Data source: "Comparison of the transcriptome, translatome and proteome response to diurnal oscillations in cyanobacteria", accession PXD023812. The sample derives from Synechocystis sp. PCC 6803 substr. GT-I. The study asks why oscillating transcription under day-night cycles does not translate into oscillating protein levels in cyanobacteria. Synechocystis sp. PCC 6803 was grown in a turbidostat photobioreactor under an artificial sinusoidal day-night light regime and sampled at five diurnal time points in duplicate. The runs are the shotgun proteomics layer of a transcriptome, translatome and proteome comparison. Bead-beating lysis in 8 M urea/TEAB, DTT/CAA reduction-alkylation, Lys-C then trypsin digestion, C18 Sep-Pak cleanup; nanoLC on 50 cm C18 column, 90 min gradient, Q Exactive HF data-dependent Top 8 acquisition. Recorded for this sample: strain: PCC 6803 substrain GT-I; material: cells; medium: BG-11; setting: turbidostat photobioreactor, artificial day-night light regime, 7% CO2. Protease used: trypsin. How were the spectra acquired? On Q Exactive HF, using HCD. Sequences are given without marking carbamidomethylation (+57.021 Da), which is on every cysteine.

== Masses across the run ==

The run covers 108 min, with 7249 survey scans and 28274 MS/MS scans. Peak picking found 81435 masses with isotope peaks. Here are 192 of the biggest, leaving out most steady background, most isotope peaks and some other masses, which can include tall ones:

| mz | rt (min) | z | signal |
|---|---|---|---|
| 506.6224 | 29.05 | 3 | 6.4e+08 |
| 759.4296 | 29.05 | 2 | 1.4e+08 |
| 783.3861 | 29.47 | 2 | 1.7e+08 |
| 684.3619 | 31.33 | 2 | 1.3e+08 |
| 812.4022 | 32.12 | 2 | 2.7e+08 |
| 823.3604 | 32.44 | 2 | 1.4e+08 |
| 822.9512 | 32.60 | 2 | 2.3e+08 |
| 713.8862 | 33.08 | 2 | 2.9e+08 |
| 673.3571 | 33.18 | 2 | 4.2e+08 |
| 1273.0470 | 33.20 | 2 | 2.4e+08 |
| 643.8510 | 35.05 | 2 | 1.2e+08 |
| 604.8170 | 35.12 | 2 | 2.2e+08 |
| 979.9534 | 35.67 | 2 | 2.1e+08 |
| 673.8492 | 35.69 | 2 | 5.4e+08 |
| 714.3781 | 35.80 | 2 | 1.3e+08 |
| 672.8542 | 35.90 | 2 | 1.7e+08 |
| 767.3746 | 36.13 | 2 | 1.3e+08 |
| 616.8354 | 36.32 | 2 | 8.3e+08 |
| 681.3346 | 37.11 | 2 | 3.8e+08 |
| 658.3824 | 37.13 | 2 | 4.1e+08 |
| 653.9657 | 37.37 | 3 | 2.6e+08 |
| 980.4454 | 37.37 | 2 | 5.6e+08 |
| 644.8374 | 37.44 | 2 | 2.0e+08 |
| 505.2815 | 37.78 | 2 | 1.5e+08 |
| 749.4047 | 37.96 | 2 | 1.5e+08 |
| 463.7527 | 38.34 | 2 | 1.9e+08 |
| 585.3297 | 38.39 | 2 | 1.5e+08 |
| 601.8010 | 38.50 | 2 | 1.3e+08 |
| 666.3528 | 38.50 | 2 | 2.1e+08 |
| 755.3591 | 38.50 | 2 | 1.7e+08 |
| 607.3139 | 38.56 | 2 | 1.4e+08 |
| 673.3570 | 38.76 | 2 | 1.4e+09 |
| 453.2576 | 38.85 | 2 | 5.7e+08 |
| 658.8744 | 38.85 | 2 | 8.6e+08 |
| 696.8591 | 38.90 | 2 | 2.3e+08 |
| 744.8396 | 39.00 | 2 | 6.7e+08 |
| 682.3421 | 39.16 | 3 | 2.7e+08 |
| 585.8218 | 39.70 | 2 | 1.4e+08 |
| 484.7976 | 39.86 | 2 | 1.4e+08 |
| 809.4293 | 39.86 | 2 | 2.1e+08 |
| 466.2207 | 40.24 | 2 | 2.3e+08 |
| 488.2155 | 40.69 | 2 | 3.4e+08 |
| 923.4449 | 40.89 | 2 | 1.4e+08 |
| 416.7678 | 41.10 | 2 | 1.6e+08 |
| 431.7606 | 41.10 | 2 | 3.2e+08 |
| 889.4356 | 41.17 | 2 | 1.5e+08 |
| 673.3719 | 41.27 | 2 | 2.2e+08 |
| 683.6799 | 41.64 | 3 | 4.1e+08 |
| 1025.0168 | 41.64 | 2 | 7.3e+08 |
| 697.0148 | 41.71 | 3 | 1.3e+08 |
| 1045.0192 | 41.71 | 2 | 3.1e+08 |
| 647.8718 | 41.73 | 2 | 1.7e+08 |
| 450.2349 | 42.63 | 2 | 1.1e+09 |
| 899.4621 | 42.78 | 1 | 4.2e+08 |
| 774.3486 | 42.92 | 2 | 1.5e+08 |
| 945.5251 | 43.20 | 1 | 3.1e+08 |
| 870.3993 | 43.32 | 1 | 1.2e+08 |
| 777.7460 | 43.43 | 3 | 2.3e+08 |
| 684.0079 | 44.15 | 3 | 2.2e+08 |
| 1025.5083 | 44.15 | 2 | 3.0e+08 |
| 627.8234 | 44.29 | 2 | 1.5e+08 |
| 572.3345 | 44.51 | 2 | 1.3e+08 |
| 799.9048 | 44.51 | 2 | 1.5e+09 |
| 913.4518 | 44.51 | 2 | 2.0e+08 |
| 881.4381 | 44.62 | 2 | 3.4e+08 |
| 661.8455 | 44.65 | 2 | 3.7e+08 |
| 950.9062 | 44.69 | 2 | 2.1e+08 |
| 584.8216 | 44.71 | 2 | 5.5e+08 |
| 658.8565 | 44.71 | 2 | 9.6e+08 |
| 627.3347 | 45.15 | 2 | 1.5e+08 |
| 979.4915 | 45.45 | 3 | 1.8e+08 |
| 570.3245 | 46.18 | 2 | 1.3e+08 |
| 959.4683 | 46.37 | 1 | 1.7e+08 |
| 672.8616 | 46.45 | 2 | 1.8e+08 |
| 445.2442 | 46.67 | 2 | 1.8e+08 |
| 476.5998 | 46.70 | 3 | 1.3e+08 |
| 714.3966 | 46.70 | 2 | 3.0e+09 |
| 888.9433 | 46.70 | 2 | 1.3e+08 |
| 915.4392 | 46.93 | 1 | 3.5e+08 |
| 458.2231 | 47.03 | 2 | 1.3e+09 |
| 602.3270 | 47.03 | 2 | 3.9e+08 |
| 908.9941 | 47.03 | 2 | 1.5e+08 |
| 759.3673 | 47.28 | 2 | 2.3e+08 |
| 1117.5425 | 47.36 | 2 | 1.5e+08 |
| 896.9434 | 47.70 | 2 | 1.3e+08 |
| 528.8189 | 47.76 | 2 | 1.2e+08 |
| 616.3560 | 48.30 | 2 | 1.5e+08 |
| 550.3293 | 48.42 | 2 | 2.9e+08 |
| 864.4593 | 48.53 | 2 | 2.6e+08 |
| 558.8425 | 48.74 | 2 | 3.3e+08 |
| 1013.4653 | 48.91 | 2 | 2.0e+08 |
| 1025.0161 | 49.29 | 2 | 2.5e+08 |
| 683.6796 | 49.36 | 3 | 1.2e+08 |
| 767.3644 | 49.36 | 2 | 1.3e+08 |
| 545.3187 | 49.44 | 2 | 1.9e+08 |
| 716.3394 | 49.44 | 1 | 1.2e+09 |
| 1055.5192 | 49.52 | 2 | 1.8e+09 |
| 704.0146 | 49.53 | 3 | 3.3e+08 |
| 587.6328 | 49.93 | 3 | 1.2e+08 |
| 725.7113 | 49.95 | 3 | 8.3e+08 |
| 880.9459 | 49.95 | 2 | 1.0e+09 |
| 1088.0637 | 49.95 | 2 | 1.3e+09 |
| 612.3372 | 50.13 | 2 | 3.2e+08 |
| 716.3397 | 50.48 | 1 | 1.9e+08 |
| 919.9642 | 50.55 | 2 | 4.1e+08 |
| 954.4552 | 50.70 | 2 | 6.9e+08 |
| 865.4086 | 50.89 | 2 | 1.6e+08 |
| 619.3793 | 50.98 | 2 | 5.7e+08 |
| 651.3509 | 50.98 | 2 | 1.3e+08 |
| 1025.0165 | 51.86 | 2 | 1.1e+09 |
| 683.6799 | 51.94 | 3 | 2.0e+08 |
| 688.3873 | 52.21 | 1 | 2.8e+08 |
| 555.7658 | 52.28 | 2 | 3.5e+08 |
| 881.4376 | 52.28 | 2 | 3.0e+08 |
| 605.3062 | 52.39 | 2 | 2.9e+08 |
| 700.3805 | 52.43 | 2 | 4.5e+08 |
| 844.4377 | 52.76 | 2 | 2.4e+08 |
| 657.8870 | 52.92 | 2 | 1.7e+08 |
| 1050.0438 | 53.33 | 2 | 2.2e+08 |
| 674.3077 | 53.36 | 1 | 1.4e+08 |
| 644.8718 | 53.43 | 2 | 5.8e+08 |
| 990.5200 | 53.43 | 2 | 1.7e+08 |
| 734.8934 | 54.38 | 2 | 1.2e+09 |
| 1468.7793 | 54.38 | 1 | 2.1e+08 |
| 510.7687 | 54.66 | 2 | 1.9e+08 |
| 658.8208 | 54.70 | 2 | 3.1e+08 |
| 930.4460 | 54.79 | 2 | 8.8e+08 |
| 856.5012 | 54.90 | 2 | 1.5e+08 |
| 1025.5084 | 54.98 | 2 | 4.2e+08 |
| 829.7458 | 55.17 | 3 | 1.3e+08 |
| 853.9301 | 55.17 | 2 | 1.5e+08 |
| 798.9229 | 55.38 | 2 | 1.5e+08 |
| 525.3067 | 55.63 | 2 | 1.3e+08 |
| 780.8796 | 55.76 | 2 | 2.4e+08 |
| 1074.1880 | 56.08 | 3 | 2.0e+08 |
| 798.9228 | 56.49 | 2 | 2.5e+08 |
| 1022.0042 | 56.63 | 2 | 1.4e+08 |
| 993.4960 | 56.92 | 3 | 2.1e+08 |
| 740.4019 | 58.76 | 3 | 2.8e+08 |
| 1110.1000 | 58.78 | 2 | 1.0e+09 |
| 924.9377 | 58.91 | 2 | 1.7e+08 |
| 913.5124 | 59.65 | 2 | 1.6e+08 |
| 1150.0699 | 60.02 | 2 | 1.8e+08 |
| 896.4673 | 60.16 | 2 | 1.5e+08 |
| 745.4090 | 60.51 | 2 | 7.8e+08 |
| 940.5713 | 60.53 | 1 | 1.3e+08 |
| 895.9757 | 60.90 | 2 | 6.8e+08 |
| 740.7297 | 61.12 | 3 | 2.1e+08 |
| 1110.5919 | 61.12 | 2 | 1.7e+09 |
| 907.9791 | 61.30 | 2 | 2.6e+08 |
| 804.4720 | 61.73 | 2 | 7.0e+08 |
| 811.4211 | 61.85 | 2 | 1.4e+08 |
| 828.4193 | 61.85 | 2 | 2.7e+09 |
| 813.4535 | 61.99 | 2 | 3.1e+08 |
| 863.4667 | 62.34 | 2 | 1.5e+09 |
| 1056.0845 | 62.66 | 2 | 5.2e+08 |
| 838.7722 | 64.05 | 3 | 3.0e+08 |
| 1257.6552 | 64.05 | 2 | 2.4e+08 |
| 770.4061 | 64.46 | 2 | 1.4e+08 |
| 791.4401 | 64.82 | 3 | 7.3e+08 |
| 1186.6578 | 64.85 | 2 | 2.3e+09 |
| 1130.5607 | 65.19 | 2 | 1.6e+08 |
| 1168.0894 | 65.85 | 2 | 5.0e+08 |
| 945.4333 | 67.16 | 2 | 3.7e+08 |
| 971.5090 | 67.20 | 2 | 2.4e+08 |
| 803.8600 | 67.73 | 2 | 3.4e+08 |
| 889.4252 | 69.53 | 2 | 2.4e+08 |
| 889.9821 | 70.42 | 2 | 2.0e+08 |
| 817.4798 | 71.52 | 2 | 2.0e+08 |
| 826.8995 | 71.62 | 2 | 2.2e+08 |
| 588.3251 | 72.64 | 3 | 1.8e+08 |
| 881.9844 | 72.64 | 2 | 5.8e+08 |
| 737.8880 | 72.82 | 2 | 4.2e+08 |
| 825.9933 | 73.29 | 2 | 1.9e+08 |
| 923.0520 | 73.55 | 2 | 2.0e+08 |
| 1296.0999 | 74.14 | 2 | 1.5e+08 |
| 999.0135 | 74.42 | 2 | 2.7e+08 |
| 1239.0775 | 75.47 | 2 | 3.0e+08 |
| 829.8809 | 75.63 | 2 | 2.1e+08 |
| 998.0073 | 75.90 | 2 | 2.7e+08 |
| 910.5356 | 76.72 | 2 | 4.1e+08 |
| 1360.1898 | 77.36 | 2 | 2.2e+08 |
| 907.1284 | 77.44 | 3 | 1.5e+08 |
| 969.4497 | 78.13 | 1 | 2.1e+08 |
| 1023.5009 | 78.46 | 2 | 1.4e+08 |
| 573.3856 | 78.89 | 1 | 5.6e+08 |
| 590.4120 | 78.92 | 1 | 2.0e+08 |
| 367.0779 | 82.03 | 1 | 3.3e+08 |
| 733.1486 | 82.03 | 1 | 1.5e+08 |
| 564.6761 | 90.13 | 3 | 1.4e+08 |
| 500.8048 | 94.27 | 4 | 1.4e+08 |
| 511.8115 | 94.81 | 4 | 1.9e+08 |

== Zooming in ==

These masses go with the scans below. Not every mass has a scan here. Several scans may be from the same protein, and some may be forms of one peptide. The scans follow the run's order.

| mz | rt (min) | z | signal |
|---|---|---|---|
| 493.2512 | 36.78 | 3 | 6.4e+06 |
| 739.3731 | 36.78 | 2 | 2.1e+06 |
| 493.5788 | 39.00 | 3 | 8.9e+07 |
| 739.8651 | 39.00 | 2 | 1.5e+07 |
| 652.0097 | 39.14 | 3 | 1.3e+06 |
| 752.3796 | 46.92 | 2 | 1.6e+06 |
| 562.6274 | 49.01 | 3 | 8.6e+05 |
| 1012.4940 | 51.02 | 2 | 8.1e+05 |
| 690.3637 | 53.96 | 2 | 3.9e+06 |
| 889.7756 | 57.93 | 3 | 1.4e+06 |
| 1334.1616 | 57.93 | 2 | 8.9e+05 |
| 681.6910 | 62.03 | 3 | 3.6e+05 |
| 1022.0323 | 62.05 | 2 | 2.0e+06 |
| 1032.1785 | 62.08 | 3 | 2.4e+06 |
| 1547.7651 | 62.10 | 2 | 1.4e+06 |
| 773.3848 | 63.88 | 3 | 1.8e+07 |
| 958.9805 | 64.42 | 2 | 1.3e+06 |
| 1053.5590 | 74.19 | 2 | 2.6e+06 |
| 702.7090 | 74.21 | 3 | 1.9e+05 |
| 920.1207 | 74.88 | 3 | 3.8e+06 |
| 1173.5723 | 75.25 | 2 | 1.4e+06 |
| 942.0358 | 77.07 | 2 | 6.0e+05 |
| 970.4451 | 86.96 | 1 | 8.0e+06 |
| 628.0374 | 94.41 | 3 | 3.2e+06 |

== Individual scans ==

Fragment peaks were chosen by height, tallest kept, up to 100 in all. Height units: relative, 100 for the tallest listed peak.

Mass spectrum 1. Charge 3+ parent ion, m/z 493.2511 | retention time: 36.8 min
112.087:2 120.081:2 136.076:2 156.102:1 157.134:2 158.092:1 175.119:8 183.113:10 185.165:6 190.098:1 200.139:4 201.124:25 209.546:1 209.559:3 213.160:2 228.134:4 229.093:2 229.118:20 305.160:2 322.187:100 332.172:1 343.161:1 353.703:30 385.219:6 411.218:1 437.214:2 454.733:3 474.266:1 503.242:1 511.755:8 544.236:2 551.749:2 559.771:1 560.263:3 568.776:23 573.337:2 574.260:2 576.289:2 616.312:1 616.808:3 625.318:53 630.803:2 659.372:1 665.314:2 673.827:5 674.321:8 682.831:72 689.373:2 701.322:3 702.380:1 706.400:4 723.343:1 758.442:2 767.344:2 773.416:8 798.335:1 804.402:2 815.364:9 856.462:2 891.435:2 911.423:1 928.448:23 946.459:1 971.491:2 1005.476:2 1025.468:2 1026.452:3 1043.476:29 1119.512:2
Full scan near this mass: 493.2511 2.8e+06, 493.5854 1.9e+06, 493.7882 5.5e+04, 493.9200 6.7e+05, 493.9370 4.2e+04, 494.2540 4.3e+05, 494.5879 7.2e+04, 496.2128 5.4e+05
Labelled peaks: {"175.119": "y1", "322.187": "y2", "437.214": "y3", "706.400": "y5", "353.703": "y5^2", "411.218": "y6^2", "454.733": "y7^2", "511.755": "y8^2", "568.776": "y9^2", "625.318": "y10^2", "682.831": "y11^2", "229.118": "b2", "158.092": "y1-NH3", "305.160": "y2-NH3", "576.289": "y4-NH3", "689.373": "y5-NH3", "804.402": "y6-NH3", "891.435": "y7-NH3", "1005.476": "y8-NH3", "503.242": "y8-NH3^2", "1119.512": "y9-NH3", "559.771": "y9-H2O^2", "560.263": "y9-NH3^2", "616.312": "y10-H2O^2", "616.808": "y10-NH3^2", "673.827": "y11-H2O^2", "674.321": "y11-NH3^2", "201.124": "a2", "200.139": "int LN-CO", "228.134": "int LN", "229.093": "int NN", "343.161": "int DLN", "385.219": "int DIR", "112.087": "Imm-R-NH3", "120.081": "Imm-F"}
Call: IDLNNSDIRDFR, confident

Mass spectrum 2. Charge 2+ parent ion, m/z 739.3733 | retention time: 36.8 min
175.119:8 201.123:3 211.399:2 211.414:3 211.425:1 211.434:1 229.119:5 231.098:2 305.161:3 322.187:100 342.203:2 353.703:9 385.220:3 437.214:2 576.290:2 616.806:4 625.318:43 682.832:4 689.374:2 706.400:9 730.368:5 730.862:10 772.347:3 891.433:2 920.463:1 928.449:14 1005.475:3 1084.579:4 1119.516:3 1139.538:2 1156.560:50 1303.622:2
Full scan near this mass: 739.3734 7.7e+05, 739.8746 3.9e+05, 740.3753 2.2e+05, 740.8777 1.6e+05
Same neutral mass as scan 1, in a different charge state and at about the same time. Shared peaks include that scan's b2, y1, y2, y3, y5, y10^2 and y11^2.
Labelled peaks: {"175.119": "y1", "322.187": "y2", "437.214": "y3", "706.400": "y5", "625.318": "y10^2", "682.832": "y11^2", "229.119": "b2", "342.203": "b3", "772.347": "b7", "1156.560": "b10", "1303.622": "b11", "305.161": "y2-NH3", "576.290": "y4-NH3", "689.374": "y5-NH3", "891.433": "y7-NH3", "1005.475": "y8-NH3", "1119.516": "y9-NH3", "616.806": "y10-NH3^2", "1139.538": "b10-NH3", "201.123": "a2", "730.368": "precursor-H2O^2", "730.862": "precursor-NH3^2", "385.220": "int DIR"}
Call: IDLNNSDIRDFR, confident

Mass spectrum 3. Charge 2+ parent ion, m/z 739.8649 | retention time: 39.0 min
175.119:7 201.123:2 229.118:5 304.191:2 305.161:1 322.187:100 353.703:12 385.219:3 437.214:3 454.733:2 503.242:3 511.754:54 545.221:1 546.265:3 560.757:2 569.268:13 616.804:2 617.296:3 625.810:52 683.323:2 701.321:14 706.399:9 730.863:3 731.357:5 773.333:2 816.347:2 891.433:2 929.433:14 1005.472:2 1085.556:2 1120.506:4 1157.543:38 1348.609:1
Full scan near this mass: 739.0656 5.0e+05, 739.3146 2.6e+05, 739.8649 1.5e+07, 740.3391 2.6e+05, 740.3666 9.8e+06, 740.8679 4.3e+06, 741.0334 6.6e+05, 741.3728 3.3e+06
Compared with scan 2, the neutral mass is about 0.98 Da heavier. Shared peaks include scan 2's b2, y1, y2, y3 and y5. Shifted by that mass, divided by the ion's charge: scan 2's b7 to 773.333, b10 to 1157.543, y10^2 to 625.810, y11^2 to 683.323.
Labelled peaks: {"175.119": "y1", "322.187": "y2", "437.214": "y3", "706.399": "y5", "454.733": "y7^2", "511.754": "y8^2", "569.268": "y9^2", "625.810": "y10^2", "683.323": "y11^2", "229.118": "b2", "773.333": "b7", "1157.543": "b10", "305.161": "y2-NH3", "891.433": "y7-NH3", "1005.472": "y8-NH3", "503.242": "y8-NH3^2", "1120.506": "y9-NH3", "560.757": "y9-NH3^2", "616.804": "y10-H2O^2", "617.296": "y10-NH3^2", "1348.609": "y11-NH3", "201.123": "a2", "730.863": "precursor-H2O^2", "731.357": "precursor-NH3^2", "385.219": "int DIR"}
Call: IDLN(+0.98)NSDIRDFR, confident

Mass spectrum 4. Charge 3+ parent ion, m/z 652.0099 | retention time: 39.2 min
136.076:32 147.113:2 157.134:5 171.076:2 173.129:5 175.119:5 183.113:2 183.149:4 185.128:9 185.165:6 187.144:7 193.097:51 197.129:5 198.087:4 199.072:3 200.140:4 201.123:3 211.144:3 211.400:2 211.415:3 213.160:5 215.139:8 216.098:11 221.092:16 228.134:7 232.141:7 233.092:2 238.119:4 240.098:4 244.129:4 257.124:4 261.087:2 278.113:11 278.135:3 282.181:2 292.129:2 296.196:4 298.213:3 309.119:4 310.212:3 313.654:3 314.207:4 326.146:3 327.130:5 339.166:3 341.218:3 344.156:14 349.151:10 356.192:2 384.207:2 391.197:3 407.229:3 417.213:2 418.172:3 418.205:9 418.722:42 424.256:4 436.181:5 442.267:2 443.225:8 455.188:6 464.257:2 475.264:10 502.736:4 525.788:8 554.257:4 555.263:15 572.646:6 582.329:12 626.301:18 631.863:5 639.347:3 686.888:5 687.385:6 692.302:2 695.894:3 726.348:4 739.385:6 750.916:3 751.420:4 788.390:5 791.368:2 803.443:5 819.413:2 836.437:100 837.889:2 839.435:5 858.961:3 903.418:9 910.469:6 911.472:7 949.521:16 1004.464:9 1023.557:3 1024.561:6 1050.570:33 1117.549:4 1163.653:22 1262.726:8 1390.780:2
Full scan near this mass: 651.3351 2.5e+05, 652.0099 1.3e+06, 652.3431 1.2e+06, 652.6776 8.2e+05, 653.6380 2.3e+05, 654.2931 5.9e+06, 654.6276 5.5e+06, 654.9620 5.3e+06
Labelled peaks: {"175.119": "y1", "232.141": "y2", "418.205": "y4", "555.263": "y5", "278.135": "y5^2", "626.301": "y6", "313.654": "y6^2", "739.385": "y7", "836.437": "y8", "418.722": "y8^2", "949.521": "y9", "475.264": "y9^2", "1050.570": "y10", "525.788": "y10^2", "1163.653": "y11", "582.329": "y11^2", "1262.726": "y12", "631.863": "y12^2", "1390.780": "y13", "695.894": "y13^2", "803.443": "y15^2", "221.092": "b2", "349.151": "b3", "436.181": "b4", "692.302": "b6", "791.368": "b7", "344.156": "y3-NH3", "819.413": "y8-NH3", "686.888": "y13-H2O^2", "687.385": "y13-NH3^2", "750.916": "y14-H2O^2", "858.961": "y16-NH3^2", "418.172": "b4-H2O", "193.097": "a2", "157.134": "int IA-CO", "183.149": "int LP-CO", "185.128": "int IA", "185.165": "int VI-CO", "187.144": "int IT-CO", "197.129": "int IT-H2O", "198.087": "int QS-H2O", "200.140": "int QV-CO", "211.144": "int LP", "213.160": "int VI", "215.139": "int IT", "216.098": "int QS", "228.134": "int QV", "257.124": "int QQ", "282.181": "int PIA", "292.129": "int YQ", "296.196": "int VIT-H2O", "314.207": "int VIT", "341.218": "int QVI", "356.192": "int QQV", "442.267": "int QVIT", "443.225": "int SQQV", "136.076": "Imm-Y", "751.420": "y14-H2O^2 iso1"}
Call: GYQSQQVITLPIAHGEGR, confident

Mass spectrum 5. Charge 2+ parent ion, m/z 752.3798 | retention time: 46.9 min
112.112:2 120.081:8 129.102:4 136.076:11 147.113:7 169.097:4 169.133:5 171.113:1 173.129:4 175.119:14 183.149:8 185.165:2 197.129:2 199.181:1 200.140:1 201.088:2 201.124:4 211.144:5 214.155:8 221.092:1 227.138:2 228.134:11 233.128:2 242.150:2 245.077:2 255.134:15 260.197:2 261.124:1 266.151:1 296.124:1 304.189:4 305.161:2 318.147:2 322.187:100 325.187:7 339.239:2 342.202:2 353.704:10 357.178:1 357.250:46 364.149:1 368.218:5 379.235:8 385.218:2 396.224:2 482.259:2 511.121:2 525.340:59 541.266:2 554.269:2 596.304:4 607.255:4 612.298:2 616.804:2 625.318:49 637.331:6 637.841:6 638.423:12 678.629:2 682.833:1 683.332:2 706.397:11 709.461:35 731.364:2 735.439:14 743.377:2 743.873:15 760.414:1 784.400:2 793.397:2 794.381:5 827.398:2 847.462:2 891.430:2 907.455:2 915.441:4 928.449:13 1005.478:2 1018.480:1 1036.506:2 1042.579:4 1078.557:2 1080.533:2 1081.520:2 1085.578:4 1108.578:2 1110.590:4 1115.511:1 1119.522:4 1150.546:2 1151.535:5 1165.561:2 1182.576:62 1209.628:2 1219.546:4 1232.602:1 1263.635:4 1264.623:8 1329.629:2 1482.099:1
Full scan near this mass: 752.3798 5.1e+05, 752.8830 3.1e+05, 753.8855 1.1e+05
Compared with scan 2, the neutral mass is about 26.01 Da heavier. Shared peaks include that scan's y1, y2, y5, y10^2 and y11^2. Shifted by that mass: scan 2's b2 to 255.134, b3 to 368.218, b10 to 1182.576.
Labelled peaks: {"175.119": "y1", "322.187": "y2", "706.397": "y5", "625.318": "y10^2", "682.833": "y11^2", "255.134": "b2", "368.218": "b3", "482.259": "b4", "596.304": "b5", "683.332": "b6", "1182.576": "b10", "305.161": "y2-NH3", "891.430": "y7-NH3", "1005.478": "y8-NH3", "1119.522": "y9-NH3", "1232.602": "y10-NH3", "616.804": "y10-NH3^2", "112.112": "a1", "227.138": "a2", "743.377": "precursor-H2O^2", "743.873": "precursor-NH3^2", "200.140": "int LN-CO", "228.134": "int LN", "385.218": "int DIR", "120.081": "Imm-F"}
Call: (+26.02)-IDLNNSDIRDFR, fairly confident

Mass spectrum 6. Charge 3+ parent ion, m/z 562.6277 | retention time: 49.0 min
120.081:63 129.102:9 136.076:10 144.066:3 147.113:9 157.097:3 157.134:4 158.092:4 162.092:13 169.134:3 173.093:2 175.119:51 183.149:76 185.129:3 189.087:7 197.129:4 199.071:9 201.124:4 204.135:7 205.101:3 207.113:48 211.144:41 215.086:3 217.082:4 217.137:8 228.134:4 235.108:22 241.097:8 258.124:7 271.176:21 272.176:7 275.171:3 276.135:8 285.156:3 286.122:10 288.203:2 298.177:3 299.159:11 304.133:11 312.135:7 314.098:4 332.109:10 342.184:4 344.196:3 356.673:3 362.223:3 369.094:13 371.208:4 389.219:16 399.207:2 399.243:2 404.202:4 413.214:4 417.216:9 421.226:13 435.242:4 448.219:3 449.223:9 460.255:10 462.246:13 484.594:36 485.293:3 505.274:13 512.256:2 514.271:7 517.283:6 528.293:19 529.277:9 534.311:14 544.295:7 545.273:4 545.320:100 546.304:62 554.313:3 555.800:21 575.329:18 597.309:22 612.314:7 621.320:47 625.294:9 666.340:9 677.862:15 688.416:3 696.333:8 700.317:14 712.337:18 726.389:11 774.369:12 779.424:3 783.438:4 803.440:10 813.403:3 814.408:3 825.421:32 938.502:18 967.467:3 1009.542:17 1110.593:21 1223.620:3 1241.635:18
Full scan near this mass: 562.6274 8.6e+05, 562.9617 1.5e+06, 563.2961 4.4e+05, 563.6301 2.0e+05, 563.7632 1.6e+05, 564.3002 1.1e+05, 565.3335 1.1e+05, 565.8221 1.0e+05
Labelled peaks: {"147.113": "y1", "204.135": "y2", "275.171": "y3", "389.219": "y4", "460.255": "y5", "597.309": "y6", "299.159": "y6^2", "712.337": "y7", "356.673": "y7^2", "825.421": "y8", "413.214": "y8^2", "938.502": "y9", "1009.542": "y10", "505.274": "y10^2", "1110.593": "y11", "555.800": "y11^2", "1241.635": "y12", "621.320": "y12^2", "677.862": "y13^2", "726.389": "y14^2", "484.594": "y14^3", "235.108": "b2", "129.102": "y1-H2O", "1223.620": "y12-H2O", "612.314": "y12-H2O^2", "207.113": "a2", "286.122": "int MTA-H2O", "298.177": "int SPI", "304.133": "int MTA", "342.184": "int PIM", "417.216": "int IMTA", "514.271": "int PIMTA", "120.081": "Imm-F"}
Call: FSPIMTAIIDHANAGK, confident

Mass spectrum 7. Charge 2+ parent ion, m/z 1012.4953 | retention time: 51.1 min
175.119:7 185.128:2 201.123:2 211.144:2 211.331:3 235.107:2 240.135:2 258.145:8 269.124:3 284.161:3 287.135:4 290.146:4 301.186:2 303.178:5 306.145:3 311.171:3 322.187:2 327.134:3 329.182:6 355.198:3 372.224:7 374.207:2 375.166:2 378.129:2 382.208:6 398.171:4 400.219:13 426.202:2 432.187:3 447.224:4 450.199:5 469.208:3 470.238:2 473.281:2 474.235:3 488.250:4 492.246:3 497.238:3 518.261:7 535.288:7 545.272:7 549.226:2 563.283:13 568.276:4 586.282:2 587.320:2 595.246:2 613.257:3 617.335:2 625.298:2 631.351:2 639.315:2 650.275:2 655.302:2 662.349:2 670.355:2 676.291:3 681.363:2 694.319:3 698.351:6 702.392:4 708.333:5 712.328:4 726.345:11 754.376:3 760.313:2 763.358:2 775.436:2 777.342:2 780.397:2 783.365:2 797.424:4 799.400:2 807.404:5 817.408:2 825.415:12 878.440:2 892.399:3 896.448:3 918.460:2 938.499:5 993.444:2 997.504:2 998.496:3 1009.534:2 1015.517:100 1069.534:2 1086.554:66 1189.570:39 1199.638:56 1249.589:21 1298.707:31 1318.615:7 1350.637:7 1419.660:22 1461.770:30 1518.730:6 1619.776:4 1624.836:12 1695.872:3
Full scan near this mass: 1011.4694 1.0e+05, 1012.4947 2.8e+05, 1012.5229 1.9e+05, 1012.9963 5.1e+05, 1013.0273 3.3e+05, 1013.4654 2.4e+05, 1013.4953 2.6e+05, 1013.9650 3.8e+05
Labelled peaks: {"175.119": "y1", "290.146": "y2", "549.226": "y5", "650.275": "y6", "763.358": "y7", "892.399": "y8", "1189.570": "y11", "1318.615": "y12", "1419.660": "y13", "1518.730": "y14", "1619.776": "y15", "258.145": "b3", "586.282": "y11-H2O^2", "240.135": "b3-H2O", "488.250": "b5-H2O", "587.320": "b6-H2O", "817.408": "b8-H2O"}
Call: LGSFTVTEPSIELTSGDDR, confident

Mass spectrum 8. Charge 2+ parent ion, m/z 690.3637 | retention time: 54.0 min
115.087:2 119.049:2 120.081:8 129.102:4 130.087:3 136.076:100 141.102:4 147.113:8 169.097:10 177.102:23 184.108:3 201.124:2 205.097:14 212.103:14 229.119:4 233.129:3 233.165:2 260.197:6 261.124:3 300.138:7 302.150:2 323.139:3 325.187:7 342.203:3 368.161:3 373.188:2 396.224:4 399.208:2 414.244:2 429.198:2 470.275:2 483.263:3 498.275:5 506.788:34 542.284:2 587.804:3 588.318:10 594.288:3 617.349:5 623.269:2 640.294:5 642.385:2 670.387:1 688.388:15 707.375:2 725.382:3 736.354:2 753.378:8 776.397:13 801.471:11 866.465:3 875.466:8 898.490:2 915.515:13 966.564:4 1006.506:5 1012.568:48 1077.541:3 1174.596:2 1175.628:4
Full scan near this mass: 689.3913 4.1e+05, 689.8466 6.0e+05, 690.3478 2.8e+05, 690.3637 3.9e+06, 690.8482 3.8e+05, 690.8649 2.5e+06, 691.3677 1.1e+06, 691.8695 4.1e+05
Labelled peaks: {"147.113": "y1", "260.197": "y2", "617.349": "y5", "688.388": "y6", "801.471": "y7", "915.515": "y8", "1012.568": "y9", "506.788": "y9^2", "1175.628": "y10", "588.318": "y10^2", "205.097": "b2", "368.161": "b3", "129.102": "y1-H2O", "130.087": "y1-NH3", "898.490": "y8-NH3", "498.275": "y9-NH3^2", "177.102": "a2", "184.108": "int PN-CO", "212.103": "int PN", "233.129": "int YP-CO", "261.124": "int YP", "325.187": "int PNL", "396.224": "int PNLA", "429.198": "int LAS(+27.99)E", "640.294": "int PNLAS(+27.99)E", "120.081": "Imm-F", "136.076": "Imm-Y"}
Call: GFYPNLAS(+27.99)EIIK, fairly confident

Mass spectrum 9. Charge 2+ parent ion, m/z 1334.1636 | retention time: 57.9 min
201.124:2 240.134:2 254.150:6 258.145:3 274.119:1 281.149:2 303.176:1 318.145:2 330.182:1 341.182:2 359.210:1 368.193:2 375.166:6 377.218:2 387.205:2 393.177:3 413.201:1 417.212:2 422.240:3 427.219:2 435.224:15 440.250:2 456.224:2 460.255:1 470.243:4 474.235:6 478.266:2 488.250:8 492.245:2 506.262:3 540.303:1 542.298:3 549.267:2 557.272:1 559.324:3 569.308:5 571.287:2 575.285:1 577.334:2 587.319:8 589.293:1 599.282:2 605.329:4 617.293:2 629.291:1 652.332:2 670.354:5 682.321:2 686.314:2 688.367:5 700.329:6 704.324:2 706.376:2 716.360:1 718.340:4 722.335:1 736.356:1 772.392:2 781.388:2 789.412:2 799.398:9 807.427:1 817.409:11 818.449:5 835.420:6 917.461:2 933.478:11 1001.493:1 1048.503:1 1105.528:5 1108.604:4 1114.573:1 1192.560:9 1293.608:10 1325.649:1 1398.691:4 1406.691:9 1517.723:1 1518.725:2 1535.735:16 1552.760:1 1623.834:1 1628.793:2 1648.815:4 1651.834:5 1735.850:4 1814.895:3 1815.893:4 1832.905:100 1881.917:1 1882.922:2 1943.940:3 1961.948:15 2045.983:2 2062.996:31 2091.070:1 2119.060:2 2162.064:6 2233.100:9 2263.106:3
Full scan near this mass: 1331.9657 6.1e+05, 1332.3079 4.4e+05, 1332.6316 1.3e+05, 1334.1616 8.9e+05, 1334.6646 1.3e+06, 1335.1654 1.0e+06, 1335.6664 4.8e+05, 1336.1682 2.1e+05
Relative to scan 7, the neutral mass is about 643.34 Da heavier. The peaks in common include that scan's b3. Shifted by that mass: that scan's y1 to 818.449 (y7 here), y2 to 933.478 (y8 here), y5 to 1192.560 (y11 here), y6 to 1293.608 (y12 here), y7 to 1406.691 (y13 here).
Labelled peaks: {"281.149": "y2", "435.224": "y4", "549.267": "y5", "818.449": "y7", "933.478": "y8", "1048.503": "y9", "1105.528": "y10", "1192.560": "y11", "1293.608": "y12", "1406.691": "y13", "1535.735": "y14", "1648.815": "y15", "1735.850": "y16", "1832.905": "y17", "1961.948": "y18", "2062.996": "y19", "2162.064": "y20", "2263.106": "y21", "258.145": "b3", "506.262": "b5", "605.329": "b6", "706.376": "b7", "835.420": "b8", "2119.060": "b20", "2233.100": "b21", "417.212": "y4-H2O", "1517.723": "y14-H2O", "1814.895": "y17-H2O", "1943.940": "y18-H2O", "2045.983": "y19-NH3", "240.134": "b3-H2O", "387.205": "b4-H2O", "488.250": "b5-H2O", "587.319": "b6-H2O", "688.367": "b7-H2O", "817.409": "b8-H2O", "1001.493": "b10-H2O", "1114.573": "b11-H2O", "478.266": "a5", "577.334": "a6", "807.427": "a8", "2091.070": "a20", "1325.649": "precursor-NH3^2", "201.124": "int TV", "254.150": "int PGV", "368.193": "int NPGV", "393.177": "int GSFT", "427.219": "int VTEP", "540.303": "int PSIEL", "1518.725": "y14-H2O iso1", "1815.893": "y17-H2O iso1"}
Call: LGSFTVTEPSIELTSGDDRINPGVY, confident

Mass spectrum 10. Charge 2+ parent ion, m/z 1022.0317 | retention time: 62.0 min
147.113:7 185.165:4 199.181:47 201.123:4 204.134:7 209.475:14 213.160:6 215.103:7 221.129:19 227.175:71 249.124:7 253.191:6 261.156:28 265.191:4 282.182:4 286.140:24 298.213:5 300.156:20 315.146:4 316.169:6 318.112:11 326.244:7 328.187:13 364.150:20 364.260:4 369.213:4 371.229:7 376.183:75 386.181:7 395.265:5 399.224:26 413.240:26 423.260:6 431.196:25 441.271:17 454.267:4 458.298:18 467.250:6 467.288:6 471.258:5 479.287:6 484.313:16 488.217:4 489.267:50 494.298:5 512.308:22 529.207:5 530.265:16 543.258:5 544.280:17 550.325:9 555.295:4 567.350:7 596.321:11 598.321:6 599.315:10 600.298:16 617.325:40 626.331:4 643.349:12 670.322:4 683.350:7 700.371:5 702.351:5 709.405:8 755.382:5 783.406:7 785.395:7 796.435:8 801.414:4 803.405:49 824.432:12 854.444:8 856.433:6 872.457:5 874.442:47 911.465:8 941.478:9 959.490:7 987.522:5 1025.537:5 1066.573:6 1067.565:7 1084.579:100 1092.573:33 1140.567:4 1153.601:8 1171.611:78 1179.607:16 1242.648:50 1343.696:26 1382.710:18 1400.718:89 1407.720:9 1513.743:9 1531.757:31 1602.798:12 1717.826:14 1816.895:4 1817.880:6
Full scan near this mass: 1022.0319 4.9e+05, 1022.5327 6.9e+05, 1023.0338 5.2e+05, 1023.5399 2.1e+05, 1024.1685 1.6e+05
Labelled peaks: {"147.113": "y1", "204.134": "y2", "261.156": "y3", "376.183": "y4", "489.267": "y5", "617.325": "y6", "803.405": "y7", "874.442": "y8", "987.522": "y9", "1084.579": "y10", "1171.611": "y11", "1242.648": "y12", "1343.696": "y13", "1400.718": "y14", "1531.757": "y15", "1602.798": "y16", "1717.826": "y17", "1816.895": "y18", "227.175": "b2", "326.244": "b3", "441.271": "b4", "512.308": "b5", "643.349": "b6", "700.371": "b7", "801.414": "b8", "872.457": "b9", "959.490": "b10", "600.298": "y6-NH3", "1153.601": "y11-H2O", "1382.710": "y14-H2O", "1513.743": "y15-H2O", "423.260": "b4-H2O", "494.298": "b5-H2O", "783.406": "b8-H2O", "854.444": "b9-H2O", "941.478": "b10-H2O", "199.181": "a2", "484.313": "a5", "185.165": "int LV-CO", "213.160": "int LV", "215.103": "int VD", "282.182": "int PIA", "286.140": "int VDA", "315.146": "int WQ", "318.112": "int DAM", "328.187": "int LVD", "369.213": "int ASPI", "386.181": "int AWQ", "399.224": "int LVDA", "543.258": "int WQLN(+0.98)", "596.321": "int PIAWQ", "709.405": "int PIAWQL"}
Call: LLVDAMGTASPIAWQLN(+0.98)GGK, confident

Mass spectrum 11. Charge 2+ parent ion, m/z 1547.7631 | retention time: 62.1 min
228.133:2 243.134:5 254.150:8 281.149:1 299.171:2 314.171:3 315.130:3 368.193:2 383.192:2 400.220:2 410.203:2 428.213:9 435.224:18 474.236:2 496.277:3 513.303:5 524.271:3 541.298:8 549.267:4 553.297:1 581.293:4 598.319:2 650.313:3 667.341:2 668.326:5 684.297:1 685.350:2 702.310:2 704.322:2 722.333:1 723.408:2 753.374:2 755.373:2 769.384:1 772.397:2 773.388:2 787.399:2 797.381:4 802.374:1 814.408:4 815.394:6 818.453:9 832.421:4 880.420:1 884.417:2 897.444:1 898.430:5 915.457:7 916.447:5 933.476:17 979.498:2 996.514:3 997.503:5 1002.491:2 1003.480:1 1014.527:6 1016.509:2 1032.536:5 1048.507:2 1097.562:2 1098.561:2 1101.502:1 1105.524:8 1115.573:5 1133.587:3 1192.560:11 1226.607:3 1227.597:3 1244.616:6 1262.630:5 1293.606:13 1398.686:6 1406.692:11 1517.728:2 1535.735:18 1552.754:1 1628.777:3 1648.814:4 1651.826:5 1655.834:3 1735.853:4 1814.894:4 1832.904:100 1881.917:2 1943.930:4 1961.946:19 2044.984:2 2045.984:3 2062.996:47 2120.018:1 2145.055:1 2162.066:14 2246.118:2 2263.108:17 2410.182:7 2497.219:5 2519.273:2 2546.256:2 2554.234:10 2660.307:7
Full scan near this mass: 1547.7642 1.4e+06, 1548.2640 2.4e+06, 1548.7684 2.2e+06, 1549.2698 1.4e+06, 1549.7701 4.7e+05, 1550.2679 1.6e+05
Relative to scan 9, the neutral mass is about 427.20 Da heavier. The peaks in common include scan 9's y13, y14, y15, y16, y17, y18, y19 and y21. Shifted by that mass: that scan's b3 to 685.350 (b7 here), b5 to 933.476 (b9 here), b6 to 1032.536 (b10 here), b7 to 1133.587 (b11 here), b8 to 1262.630 (b12 here).
Labelled peaks: {"281.149": "y2", "435.224": "y4", "549.267": "y5", "818.453": "y7", "1048.507": "y9", "1105.524": "y10", "1192.560": "y11", "1293.606": "y12", "1406.692": "y13", "1535.735": "y14", "1648.814": "y15", "1735.853": "y16", "1832.904": "y17", "1961.946": "y18", "2062.996": "y19", "2263.108": "y21", "2410.182": "y22", "2497.219": "y23", "2554.234": "y24", "243.134": "b2", "314.171": "b3", "428.213": "b4", "541.298": "b5", "598.319": "b6", "685.350": "b7", "832.421": "b8", "933.476": "b9", "1032.536": "b10", "1133.587": "b11", "1262.630": "b12", "2162.066": "b21", "2546.256": "b24", "2660.307": "b25", "1517.728": "y14-H2O", "1814.894": "y17-H2O", "1943.930": "y18-H2O", "2044.984": "y19-H2O", "2045.984": "y19-NH3", "410.203": "b4-H2O", "524.271": "b5-NH3", "581.293": "b6-NH3", "667.341": "b7-H2O", "668.326": "b7-NH3", "814.408": "b8-H2O", "815.394": "b8-NH3", "915.457": "b9-H2O", "916.447": "b9-NH3", "1014.527": "b10-H2O", "1115.573": "b11-H2O", "1244.616": "b12-H2O", "1398.686": "b27-H2O^2", "400.220": "a4", "513.303": "a5", "228.133": "int NL", "254.150": "int PGV", "299.171": "int ANL", "315.130": "int EAN", "368.193": "int NPGV"}
Call: LEANLGSFTVTEPSIELTSGDDRINPGVY, confident

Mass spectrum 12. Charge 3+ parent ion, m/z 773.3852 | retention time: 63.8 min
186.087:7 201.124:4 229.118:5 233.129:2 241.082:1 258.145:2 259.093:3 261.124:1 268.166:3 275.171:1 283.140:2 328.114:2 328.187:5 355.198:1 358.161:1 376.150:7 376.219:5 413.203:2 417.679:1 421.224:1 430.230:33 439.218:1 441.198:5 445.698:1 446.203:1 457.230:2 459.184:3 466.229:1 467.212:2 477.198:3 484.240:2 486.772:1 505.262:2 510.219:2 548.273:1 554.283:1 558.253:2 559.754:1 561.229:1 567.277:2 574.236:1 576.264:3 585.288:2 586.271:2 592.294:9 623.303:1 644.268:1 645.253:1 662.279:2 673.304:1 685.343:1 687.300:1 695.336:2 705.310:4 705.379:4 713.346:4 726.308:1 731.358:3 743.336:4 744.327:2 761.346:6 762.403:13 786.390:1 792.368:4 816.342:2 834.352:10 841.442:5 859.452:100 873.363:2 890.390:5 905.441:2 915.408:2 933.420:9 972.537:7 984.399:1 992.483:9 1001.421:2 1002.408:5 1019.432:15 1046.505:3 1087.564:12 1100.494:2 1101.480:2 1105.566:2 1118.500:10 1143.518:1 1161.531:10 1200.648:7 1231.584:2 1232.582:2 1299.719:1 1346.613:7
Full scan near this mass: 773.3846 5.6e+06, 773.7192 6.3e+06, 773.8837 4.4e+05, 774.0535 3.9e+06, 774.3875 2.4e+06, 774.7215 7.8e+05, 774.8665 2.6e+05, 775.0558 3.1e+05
Labelled peaks: {"275.171": "y2", "376.219": "y3", "505.262": "y4", "592.294": "y5", "705.379": "y6", "762.403": "y7", "859.452": "y8", "430.230": "y8^2", "972.537": "y9", "486.772": "y9^2", "1087.564": "y10", "1200.648": "y11", "1299.719": "y12", "186.087": "b2", "283.140": "b3", "446.203": "b4", "561.229": "b5", "662.279": "b6", "761.346": "b7", "890.390": "b8", "1019.432": "b9", "1118.500": "b10", "1231.584": "b11", "1346.613": "b12", "258.145": "y2-NH3", "841.442": "y8-H2O", "421.224": "y8-H2O^2", "644.268": "b6-H2O", "645.253": "b6-NH3", "743.336": "b7-H2O", "744.327": "b7-NH3", "873.363": "b8-NH3", "1001.421": "b9-H2O", "1002.408": "b9-NH3", "1100.494": "b10-H2O", "1101.480": "b10-NH3", "201.124": "int TV", "229.118": "int VE", "233.129": "int PY-CO", "241.082": "int EE-H2O", "259.093": "int EE", "261.124": "int PY", "268.166": "int IPG", "328.187": "int VLD", "355.198": "int PGLS", "358.161": "int VEE", "376.150": "int PYD", "457.230": "int VEEV", "477.198": "int PYDT", "484.240": "int PGLSE", "576.264": "int PYDTV", "585.288": "int PGLSET", "705.310": "int PYDTVE", "1232.582": "b11 iso1"}
Call: NAPYDTVEEVLDIPGLSETQK, confident

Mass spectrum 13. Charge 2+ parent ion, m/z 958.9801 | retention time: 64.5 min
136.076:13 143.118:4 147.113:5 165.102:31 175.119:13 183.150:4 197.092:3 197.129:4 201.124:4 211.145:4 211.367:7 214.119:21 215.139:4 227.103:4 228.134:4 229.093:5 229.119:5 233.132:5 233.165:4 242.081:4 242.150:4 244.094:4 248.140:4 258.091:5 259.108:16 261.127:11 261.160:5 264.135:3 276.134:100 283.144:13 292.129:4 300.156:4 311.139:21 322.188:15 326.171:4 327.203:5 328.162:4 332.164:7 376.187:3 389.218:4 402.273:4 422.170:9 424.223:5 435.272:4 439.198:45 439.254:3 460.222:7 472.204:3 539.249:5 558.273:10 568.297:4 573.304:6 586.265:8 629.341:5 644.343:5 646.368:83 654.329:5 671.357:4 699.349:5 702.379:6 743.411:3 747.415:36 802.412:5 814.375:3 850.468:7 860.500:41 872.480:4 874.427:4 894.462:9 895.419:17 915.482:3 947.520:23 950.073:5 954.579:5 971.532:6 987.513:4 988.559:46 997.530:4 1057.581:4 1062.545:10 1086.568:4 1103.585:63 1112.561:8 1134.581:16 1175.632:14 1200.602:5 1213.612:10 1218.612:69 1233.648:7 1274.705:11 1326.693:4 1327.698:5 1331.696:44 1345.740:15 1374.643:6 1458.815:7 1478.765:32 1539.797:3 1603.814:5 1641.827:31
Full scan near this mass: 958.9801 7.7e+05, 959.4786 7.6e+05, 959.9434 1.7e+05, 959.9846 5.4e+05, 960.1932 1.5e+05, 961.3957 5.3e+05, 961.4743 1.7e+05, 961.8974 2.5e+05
Labelled peaks: {"175.119": "y1", "322.188": "y2", "435.272": "y3", "646.368": "y5", "747.415": "y6", "860.500": "y7", "988.559": "y8", "1103.585": "y9", "1218.612": "y10", "1331.696": "y11", "1478.765": "y12", "1641.827": "y13", "276.134": "b2", "439.198": "b3", "586.265": "b4", "699.349": "b5", "814.375": "b6", "629.341": "y5-NH3", "971.532": "y8-NH3", "1086.568": "y9-NH3", "1200.602": "y10-H2O", "259.108": "b2-NH3", "422.170": "b3-NH3", "248.140": "a2", "558.273": "a4", "671.357": "a5", "197.129": "int LT-H2O", "201.124": "int LD-CO", "215.139": "int LT", "228.134": "int NI", "229.119": "int LD", "233.165": "int FL-CO", "242.150": "int QL", "244.094": "int N(+0.98)Q", "261.160": "int FL", "264.135": "int QY-CO", "283.144": "int YF-CO", "292.129": "int QY", "311.139": "int YF", "376.187": "int FLD", "424.223": "int YFL", "472.204": "int LDN(+0.98)Q", "539.249": "int YFLD", "136.076": "Imm-Y"}
Call: FQYFLDN(+0.98)QLTPNIFR, confident

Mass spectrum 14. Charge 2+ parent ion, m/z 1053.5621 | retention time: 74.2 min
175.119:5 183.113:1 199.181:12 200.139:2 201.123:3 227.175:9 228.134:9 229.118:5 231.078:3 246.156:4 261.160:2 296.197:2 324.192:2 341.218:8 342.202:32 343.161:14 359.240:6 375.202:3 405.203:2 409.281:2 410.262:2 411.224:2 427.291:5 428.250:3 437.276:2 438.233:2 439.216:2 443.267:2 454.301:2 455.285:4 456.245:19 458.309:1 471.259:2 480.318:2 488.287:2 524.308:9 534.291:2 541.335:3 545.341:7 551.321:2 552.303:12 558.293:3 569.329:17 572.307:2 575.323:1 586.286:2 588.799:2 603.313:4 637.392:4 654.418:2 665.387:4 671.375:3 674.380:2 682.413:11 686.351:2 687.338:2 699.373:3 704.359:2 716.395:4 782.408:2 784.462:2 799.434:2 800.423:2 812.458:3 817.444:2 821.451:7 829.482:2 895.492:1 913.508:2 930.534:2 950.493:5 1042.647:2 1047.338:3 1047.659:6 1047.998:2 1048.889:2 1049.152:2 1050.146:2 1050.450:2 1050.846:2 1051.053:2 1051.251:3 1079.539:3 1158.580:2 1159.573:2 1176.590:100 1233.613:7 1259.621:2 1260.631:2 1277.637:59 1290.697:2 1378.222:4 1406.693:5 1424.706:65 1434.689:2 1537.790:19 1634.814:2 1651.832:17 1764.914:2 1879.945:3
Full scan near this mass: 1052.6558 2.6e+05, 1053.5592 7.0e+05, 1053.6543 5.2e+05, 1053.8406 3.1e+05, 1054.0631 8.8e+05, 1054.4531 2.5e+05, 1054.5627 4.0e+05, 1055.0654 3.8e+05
Labelled peaks: {"175.119": "y1", "246.156": "y2", "359.240": "y3", "458.309": "y4", "545.341": "y5", "674.380": "y6", "821.451": "y7", "950.493": "y8", "1079.539": "y9", "1176.590": "y10", "588.799": "y10^2", "1277.637": "y11", "1424.706": "y12", "1537.790": "y13", "1651.832": "y14", "1764.914": "y15", "1879.945": "y16", "227.175": "b2", "342.202": "b3", "455.285": "b4", "569.329": "b5", "682.413": "b6", "829.482": "b7", "930.534": "b8", "1158.580": "y10-H2O", "1159.573": "y10-NH3", "1259.621": "y11-H2O", "1406.693": "y12-H2O", "1634.814": "y14-NH3", "324.192": "b3-H2O", "437.276": "b4-H2O", "551.321": "b5-H2O", "552.303": "b5-NH3", "665.387": "b6-NH3", "812.458": "b7-NH3", "913.508": "b8-NH3", "199.181": "a2", "427.291": "a4", "541.335": "a5", "654.418": "a6", "200.139": "int LN-CO", "201.123": "int ID-CO", "228.134": "int LN", "229.118": "int ID", "261.160": "int LF", "341.218": "int LNL", "343.161": "int DLN", "375.202": "int NLF", "456.245": "int IDLN", "488.287": "int LNLF", "1260.631": "y11-H2O iso1"}
Call: LIDLNLFTPEEFESVIAR, confident

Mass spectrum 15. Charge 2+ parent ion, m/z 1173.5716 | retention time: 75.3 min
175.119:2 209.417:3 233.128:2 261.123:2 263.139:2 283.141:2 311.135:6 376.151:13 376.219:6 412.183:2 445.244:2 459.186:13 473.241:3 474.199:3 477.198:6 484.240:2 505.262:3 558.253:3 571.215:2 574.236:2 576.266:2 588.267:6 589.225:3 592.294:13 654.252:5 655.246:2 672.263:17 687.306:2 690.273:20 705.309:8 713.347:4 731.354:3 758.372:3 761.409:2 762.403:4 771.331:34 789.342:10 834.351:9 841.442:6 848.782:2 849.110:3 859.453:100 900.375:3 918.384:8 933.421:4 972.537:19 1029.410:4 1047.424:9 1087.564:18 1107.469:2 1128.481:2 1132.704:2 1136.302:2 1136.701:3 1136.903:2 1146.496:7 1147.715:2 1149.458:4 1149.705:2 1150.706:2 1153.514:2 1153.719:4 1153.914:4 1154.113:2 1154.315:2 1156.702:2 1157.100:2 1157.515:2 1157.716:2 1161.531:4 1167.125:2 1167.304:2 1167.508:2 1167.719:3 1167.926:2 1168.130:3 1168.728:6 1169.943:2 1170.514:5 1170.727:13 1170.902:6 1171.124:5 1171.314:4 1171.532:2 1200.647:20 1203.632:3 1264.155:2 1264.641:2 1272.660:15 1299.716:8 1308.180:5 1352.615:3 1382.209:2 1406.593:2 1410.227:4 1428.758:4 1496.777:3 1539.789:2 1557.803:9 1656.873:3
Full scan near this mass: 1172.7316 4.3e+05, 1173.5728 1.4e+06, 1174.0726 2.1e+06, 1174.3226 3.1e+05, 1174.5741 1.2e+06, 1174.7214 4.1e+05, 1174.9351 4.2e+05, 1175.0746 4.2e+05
Against scan 12, the neutral mass is about 27.99 Da heavier. The peaks in common include that scan's y4, y5, y7, y8, y9, y10, y11 and y12. Moved by the same mass: scan 12's b3 to 311.135, b4 to 474.199, b5 to 589.225, b6 to 690.273, b7 to 789.342.
Labelled peaks: {"376.219": "y3", "505.262": "y4", "592.294": "y5", "762.403": "y7", "859.453": "y8", "972.537": "y9", "1087.564": "y10", "1200.647": "y11", "1299.716": "y12", "1428.758": "y13", "1557.803": "y14", "1656.873": "y15", "311.135": "b3", "474.199": "b4", "589.225": "b5", "690.273": "b6", "789.342": "b7", "918.384": "b8", "1047.424": "b9", "1146.496": "b10", "841.442": "y8-H2O", "1539.789": "y14-H2O", "571.215": "b5-H2O", "672.263": "b6-H2O", "771.331": "b7-H2O", "900.375": "b8-H2O", "1029.410": "b9-H2O", "1128.481": "b10-H2O", "283.141": "a3", "233.128": "int PY-CO", "261.123": "int PY", "376.151": "int PYD", "477.198": "int PYDT", "484.240": "int PGLSE", "576.266": "int PYDTV", "705.309": "int PYDTVE"}
Call: (+27.99)-NAPYDTVEEVLDIPGLSETQK, fairly confident

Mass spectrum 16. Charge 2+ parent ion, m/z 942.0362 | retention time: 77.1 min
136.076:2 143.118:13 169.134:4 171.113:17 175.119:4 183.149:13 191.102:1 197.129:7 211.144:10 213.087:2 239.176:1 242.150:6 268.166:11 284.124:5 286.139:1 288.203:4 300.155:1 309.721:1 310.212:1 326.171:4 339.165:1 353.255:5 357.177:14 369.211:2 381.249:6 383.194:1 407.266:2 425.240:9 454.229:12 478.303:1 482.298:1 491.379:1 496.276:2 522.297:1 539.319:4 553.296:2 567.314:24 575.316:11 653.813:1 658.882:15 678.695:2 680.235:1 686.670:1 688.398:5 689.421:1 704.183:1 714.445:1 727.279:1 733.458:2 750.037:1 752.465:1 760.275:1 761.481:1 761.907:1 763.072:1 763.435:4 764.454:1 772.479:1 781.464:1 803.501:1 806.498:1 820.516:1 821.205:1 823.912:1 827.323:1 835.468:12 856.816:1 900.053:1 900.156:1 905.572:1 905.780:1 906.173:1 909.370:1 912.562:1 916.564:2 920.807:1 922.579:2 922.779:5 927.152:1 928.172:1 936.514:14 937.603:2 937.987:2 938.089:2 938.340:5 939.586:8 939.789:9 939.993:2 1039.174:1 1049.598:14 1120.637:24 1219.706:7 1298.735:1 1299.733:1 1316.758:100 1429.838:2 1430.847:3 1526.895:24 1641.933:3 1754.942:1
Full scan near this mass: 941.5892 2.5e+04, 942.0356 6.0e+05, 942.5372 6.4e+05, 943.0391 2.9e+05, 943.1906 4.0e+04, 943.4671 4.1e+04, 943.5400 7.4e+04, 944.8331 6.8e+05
Labelled peaks: {"175.119": "y1", "288.203": "y2", "575.316": "y5", "688.398": "y6", "835.468": "y7", "936.514": "y8", "1049.598": "y9", "1120.637": "y10", "1219.706": "y11", "1316.758": "y12", "658.882": "y12^2", "1429.838": "y13", "1526.895": "y14", "1641.933": "y15", "171.113": "b2", "242.150": "b3", "357.177": "b4", "454.229": "b5", "567.314": "b6", "763.435": "b8", "1298.735": "y12-H2O", "1299.733": "y12-NH3", "339.165": "b4-H2O", "143.118": "a2", "539.319": "a6", "169.134": "int PV-CO", "183.149": "int PL-CO", "197.129": "int PV", "211.144": "int PL", "213.087": "int DP", "268.166": "int PVA", "284.124": "int ADP", "300.155": "int LAD", "310.212": "int LPV", "326.171": "int DPL", "381.249": "int LPVA", "407.266": "int PLPV", "478.303": "int PLPVA", "482.298": "int PVALT", "1430.847": "y13 iso1"}
Call: GLADPLPVALTFLGTELR, confident

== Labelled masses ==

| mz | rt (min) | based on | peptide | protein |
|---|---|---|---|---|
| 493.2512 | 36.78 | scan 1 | IDLNNSDIRDFR | psbU |
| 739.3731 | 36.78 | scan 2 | IDLNNSDIRDFR | psbU |
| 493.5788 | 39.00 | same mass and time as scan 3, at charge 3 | IDLN(+0.98)NSDIRDFR | psbU |
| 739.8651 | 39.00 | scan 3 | IDLN(+0.98)NSDIRDFR | psbU |
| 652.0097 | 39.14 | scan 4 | GYQSQQVITLPIAHGEGR | purQ |
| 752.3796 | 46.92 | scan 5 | (+26.02)-IDLNNSDIRDFR | psbU |
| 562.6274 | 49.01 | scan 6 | FSPIMTAIIDHANAGK | purQ |
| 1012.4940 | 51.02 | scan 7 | LGSFTVTEPSIELTSGDDR | psbU |
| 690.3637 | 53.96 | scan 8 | GFYPNLAS(+27.99)EIIK | psbU |
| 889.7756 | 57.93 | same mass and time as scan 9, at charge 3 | LGSFTVTEPSIELTSGDDRINPGVY | psbU |
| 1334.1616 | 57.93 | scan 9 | LGSFTVTEPSIELTSGDDRINPGVY | psbU |
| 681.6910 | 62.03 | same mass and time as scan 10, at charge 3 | LLVDAMGTASPIAWQLN(+0.98)GGK | Sll0147 protein (P74454) |
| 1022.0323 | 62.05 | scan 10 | LLVDAMGTASPIAWQLN(+0.98)GGK | Sll0147 protein (P74454) |
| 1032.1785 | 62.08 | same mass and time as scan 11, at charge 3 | LEANLGSFTVTEPSIELTSGDDRINPGVY | psbU |
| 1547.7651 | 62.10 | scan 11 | LEANLGSFTVTEPSIELTSGDDRINPGVY | psbU |
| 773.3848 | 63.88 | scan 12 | NAPYDTVEEVLDIPGLSETQK | psbU |
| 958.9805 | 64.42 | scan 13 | FQYFLDN(+0.98)QLTPNIFR | 47 kD protein (P74756) |
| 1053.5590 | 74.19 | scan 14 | LIDLNLFTPEEFESVIAR | Sll0147 protein (P74454) |
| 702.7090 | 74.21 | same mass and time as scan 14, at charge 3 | LIDLNLFTPEEFESVIAR | Sll0147 protein (P74454) |
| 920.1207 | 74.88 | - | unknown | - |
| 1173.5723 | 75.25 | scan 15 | (+27.99)-NAPYDTVEEVLDIPGLSETQK | psbU |
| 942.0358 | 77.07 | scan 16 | GLADPLPVALTFLGTELR | 47 kD protein (P74756) |
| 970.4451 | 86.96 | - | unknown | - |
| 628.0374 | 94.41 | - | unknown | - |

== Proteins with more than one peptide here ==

- Scans 1, 2, 3, 5, 7, 8, 9, 11, 12 and 15: 6 peptides of Photosystem II extrinsic protein U (psbU, Q55332). These scans cover residues 53-64, 68-100 and 103-131 of its 131 residues.
- Scans 4 and 6: 2 peptides of Phosphoribosylformylglycinamidine synthase subunit PurQ (purQ, Q55843). These scans cover residues 66-81 and 130-147 of its 224 residues.
- Scans 10 and 14: 2 peptides of Sll0147 protein (sll0147, P74454). These scans cover residues 223-240 and 328-347 of its 668 residues.
- Scans 13 and 16: 2 peptides of 47 kD protein (slr0609, P74756). These scans cover residues 113-130 and 297-311 of its 383 residues.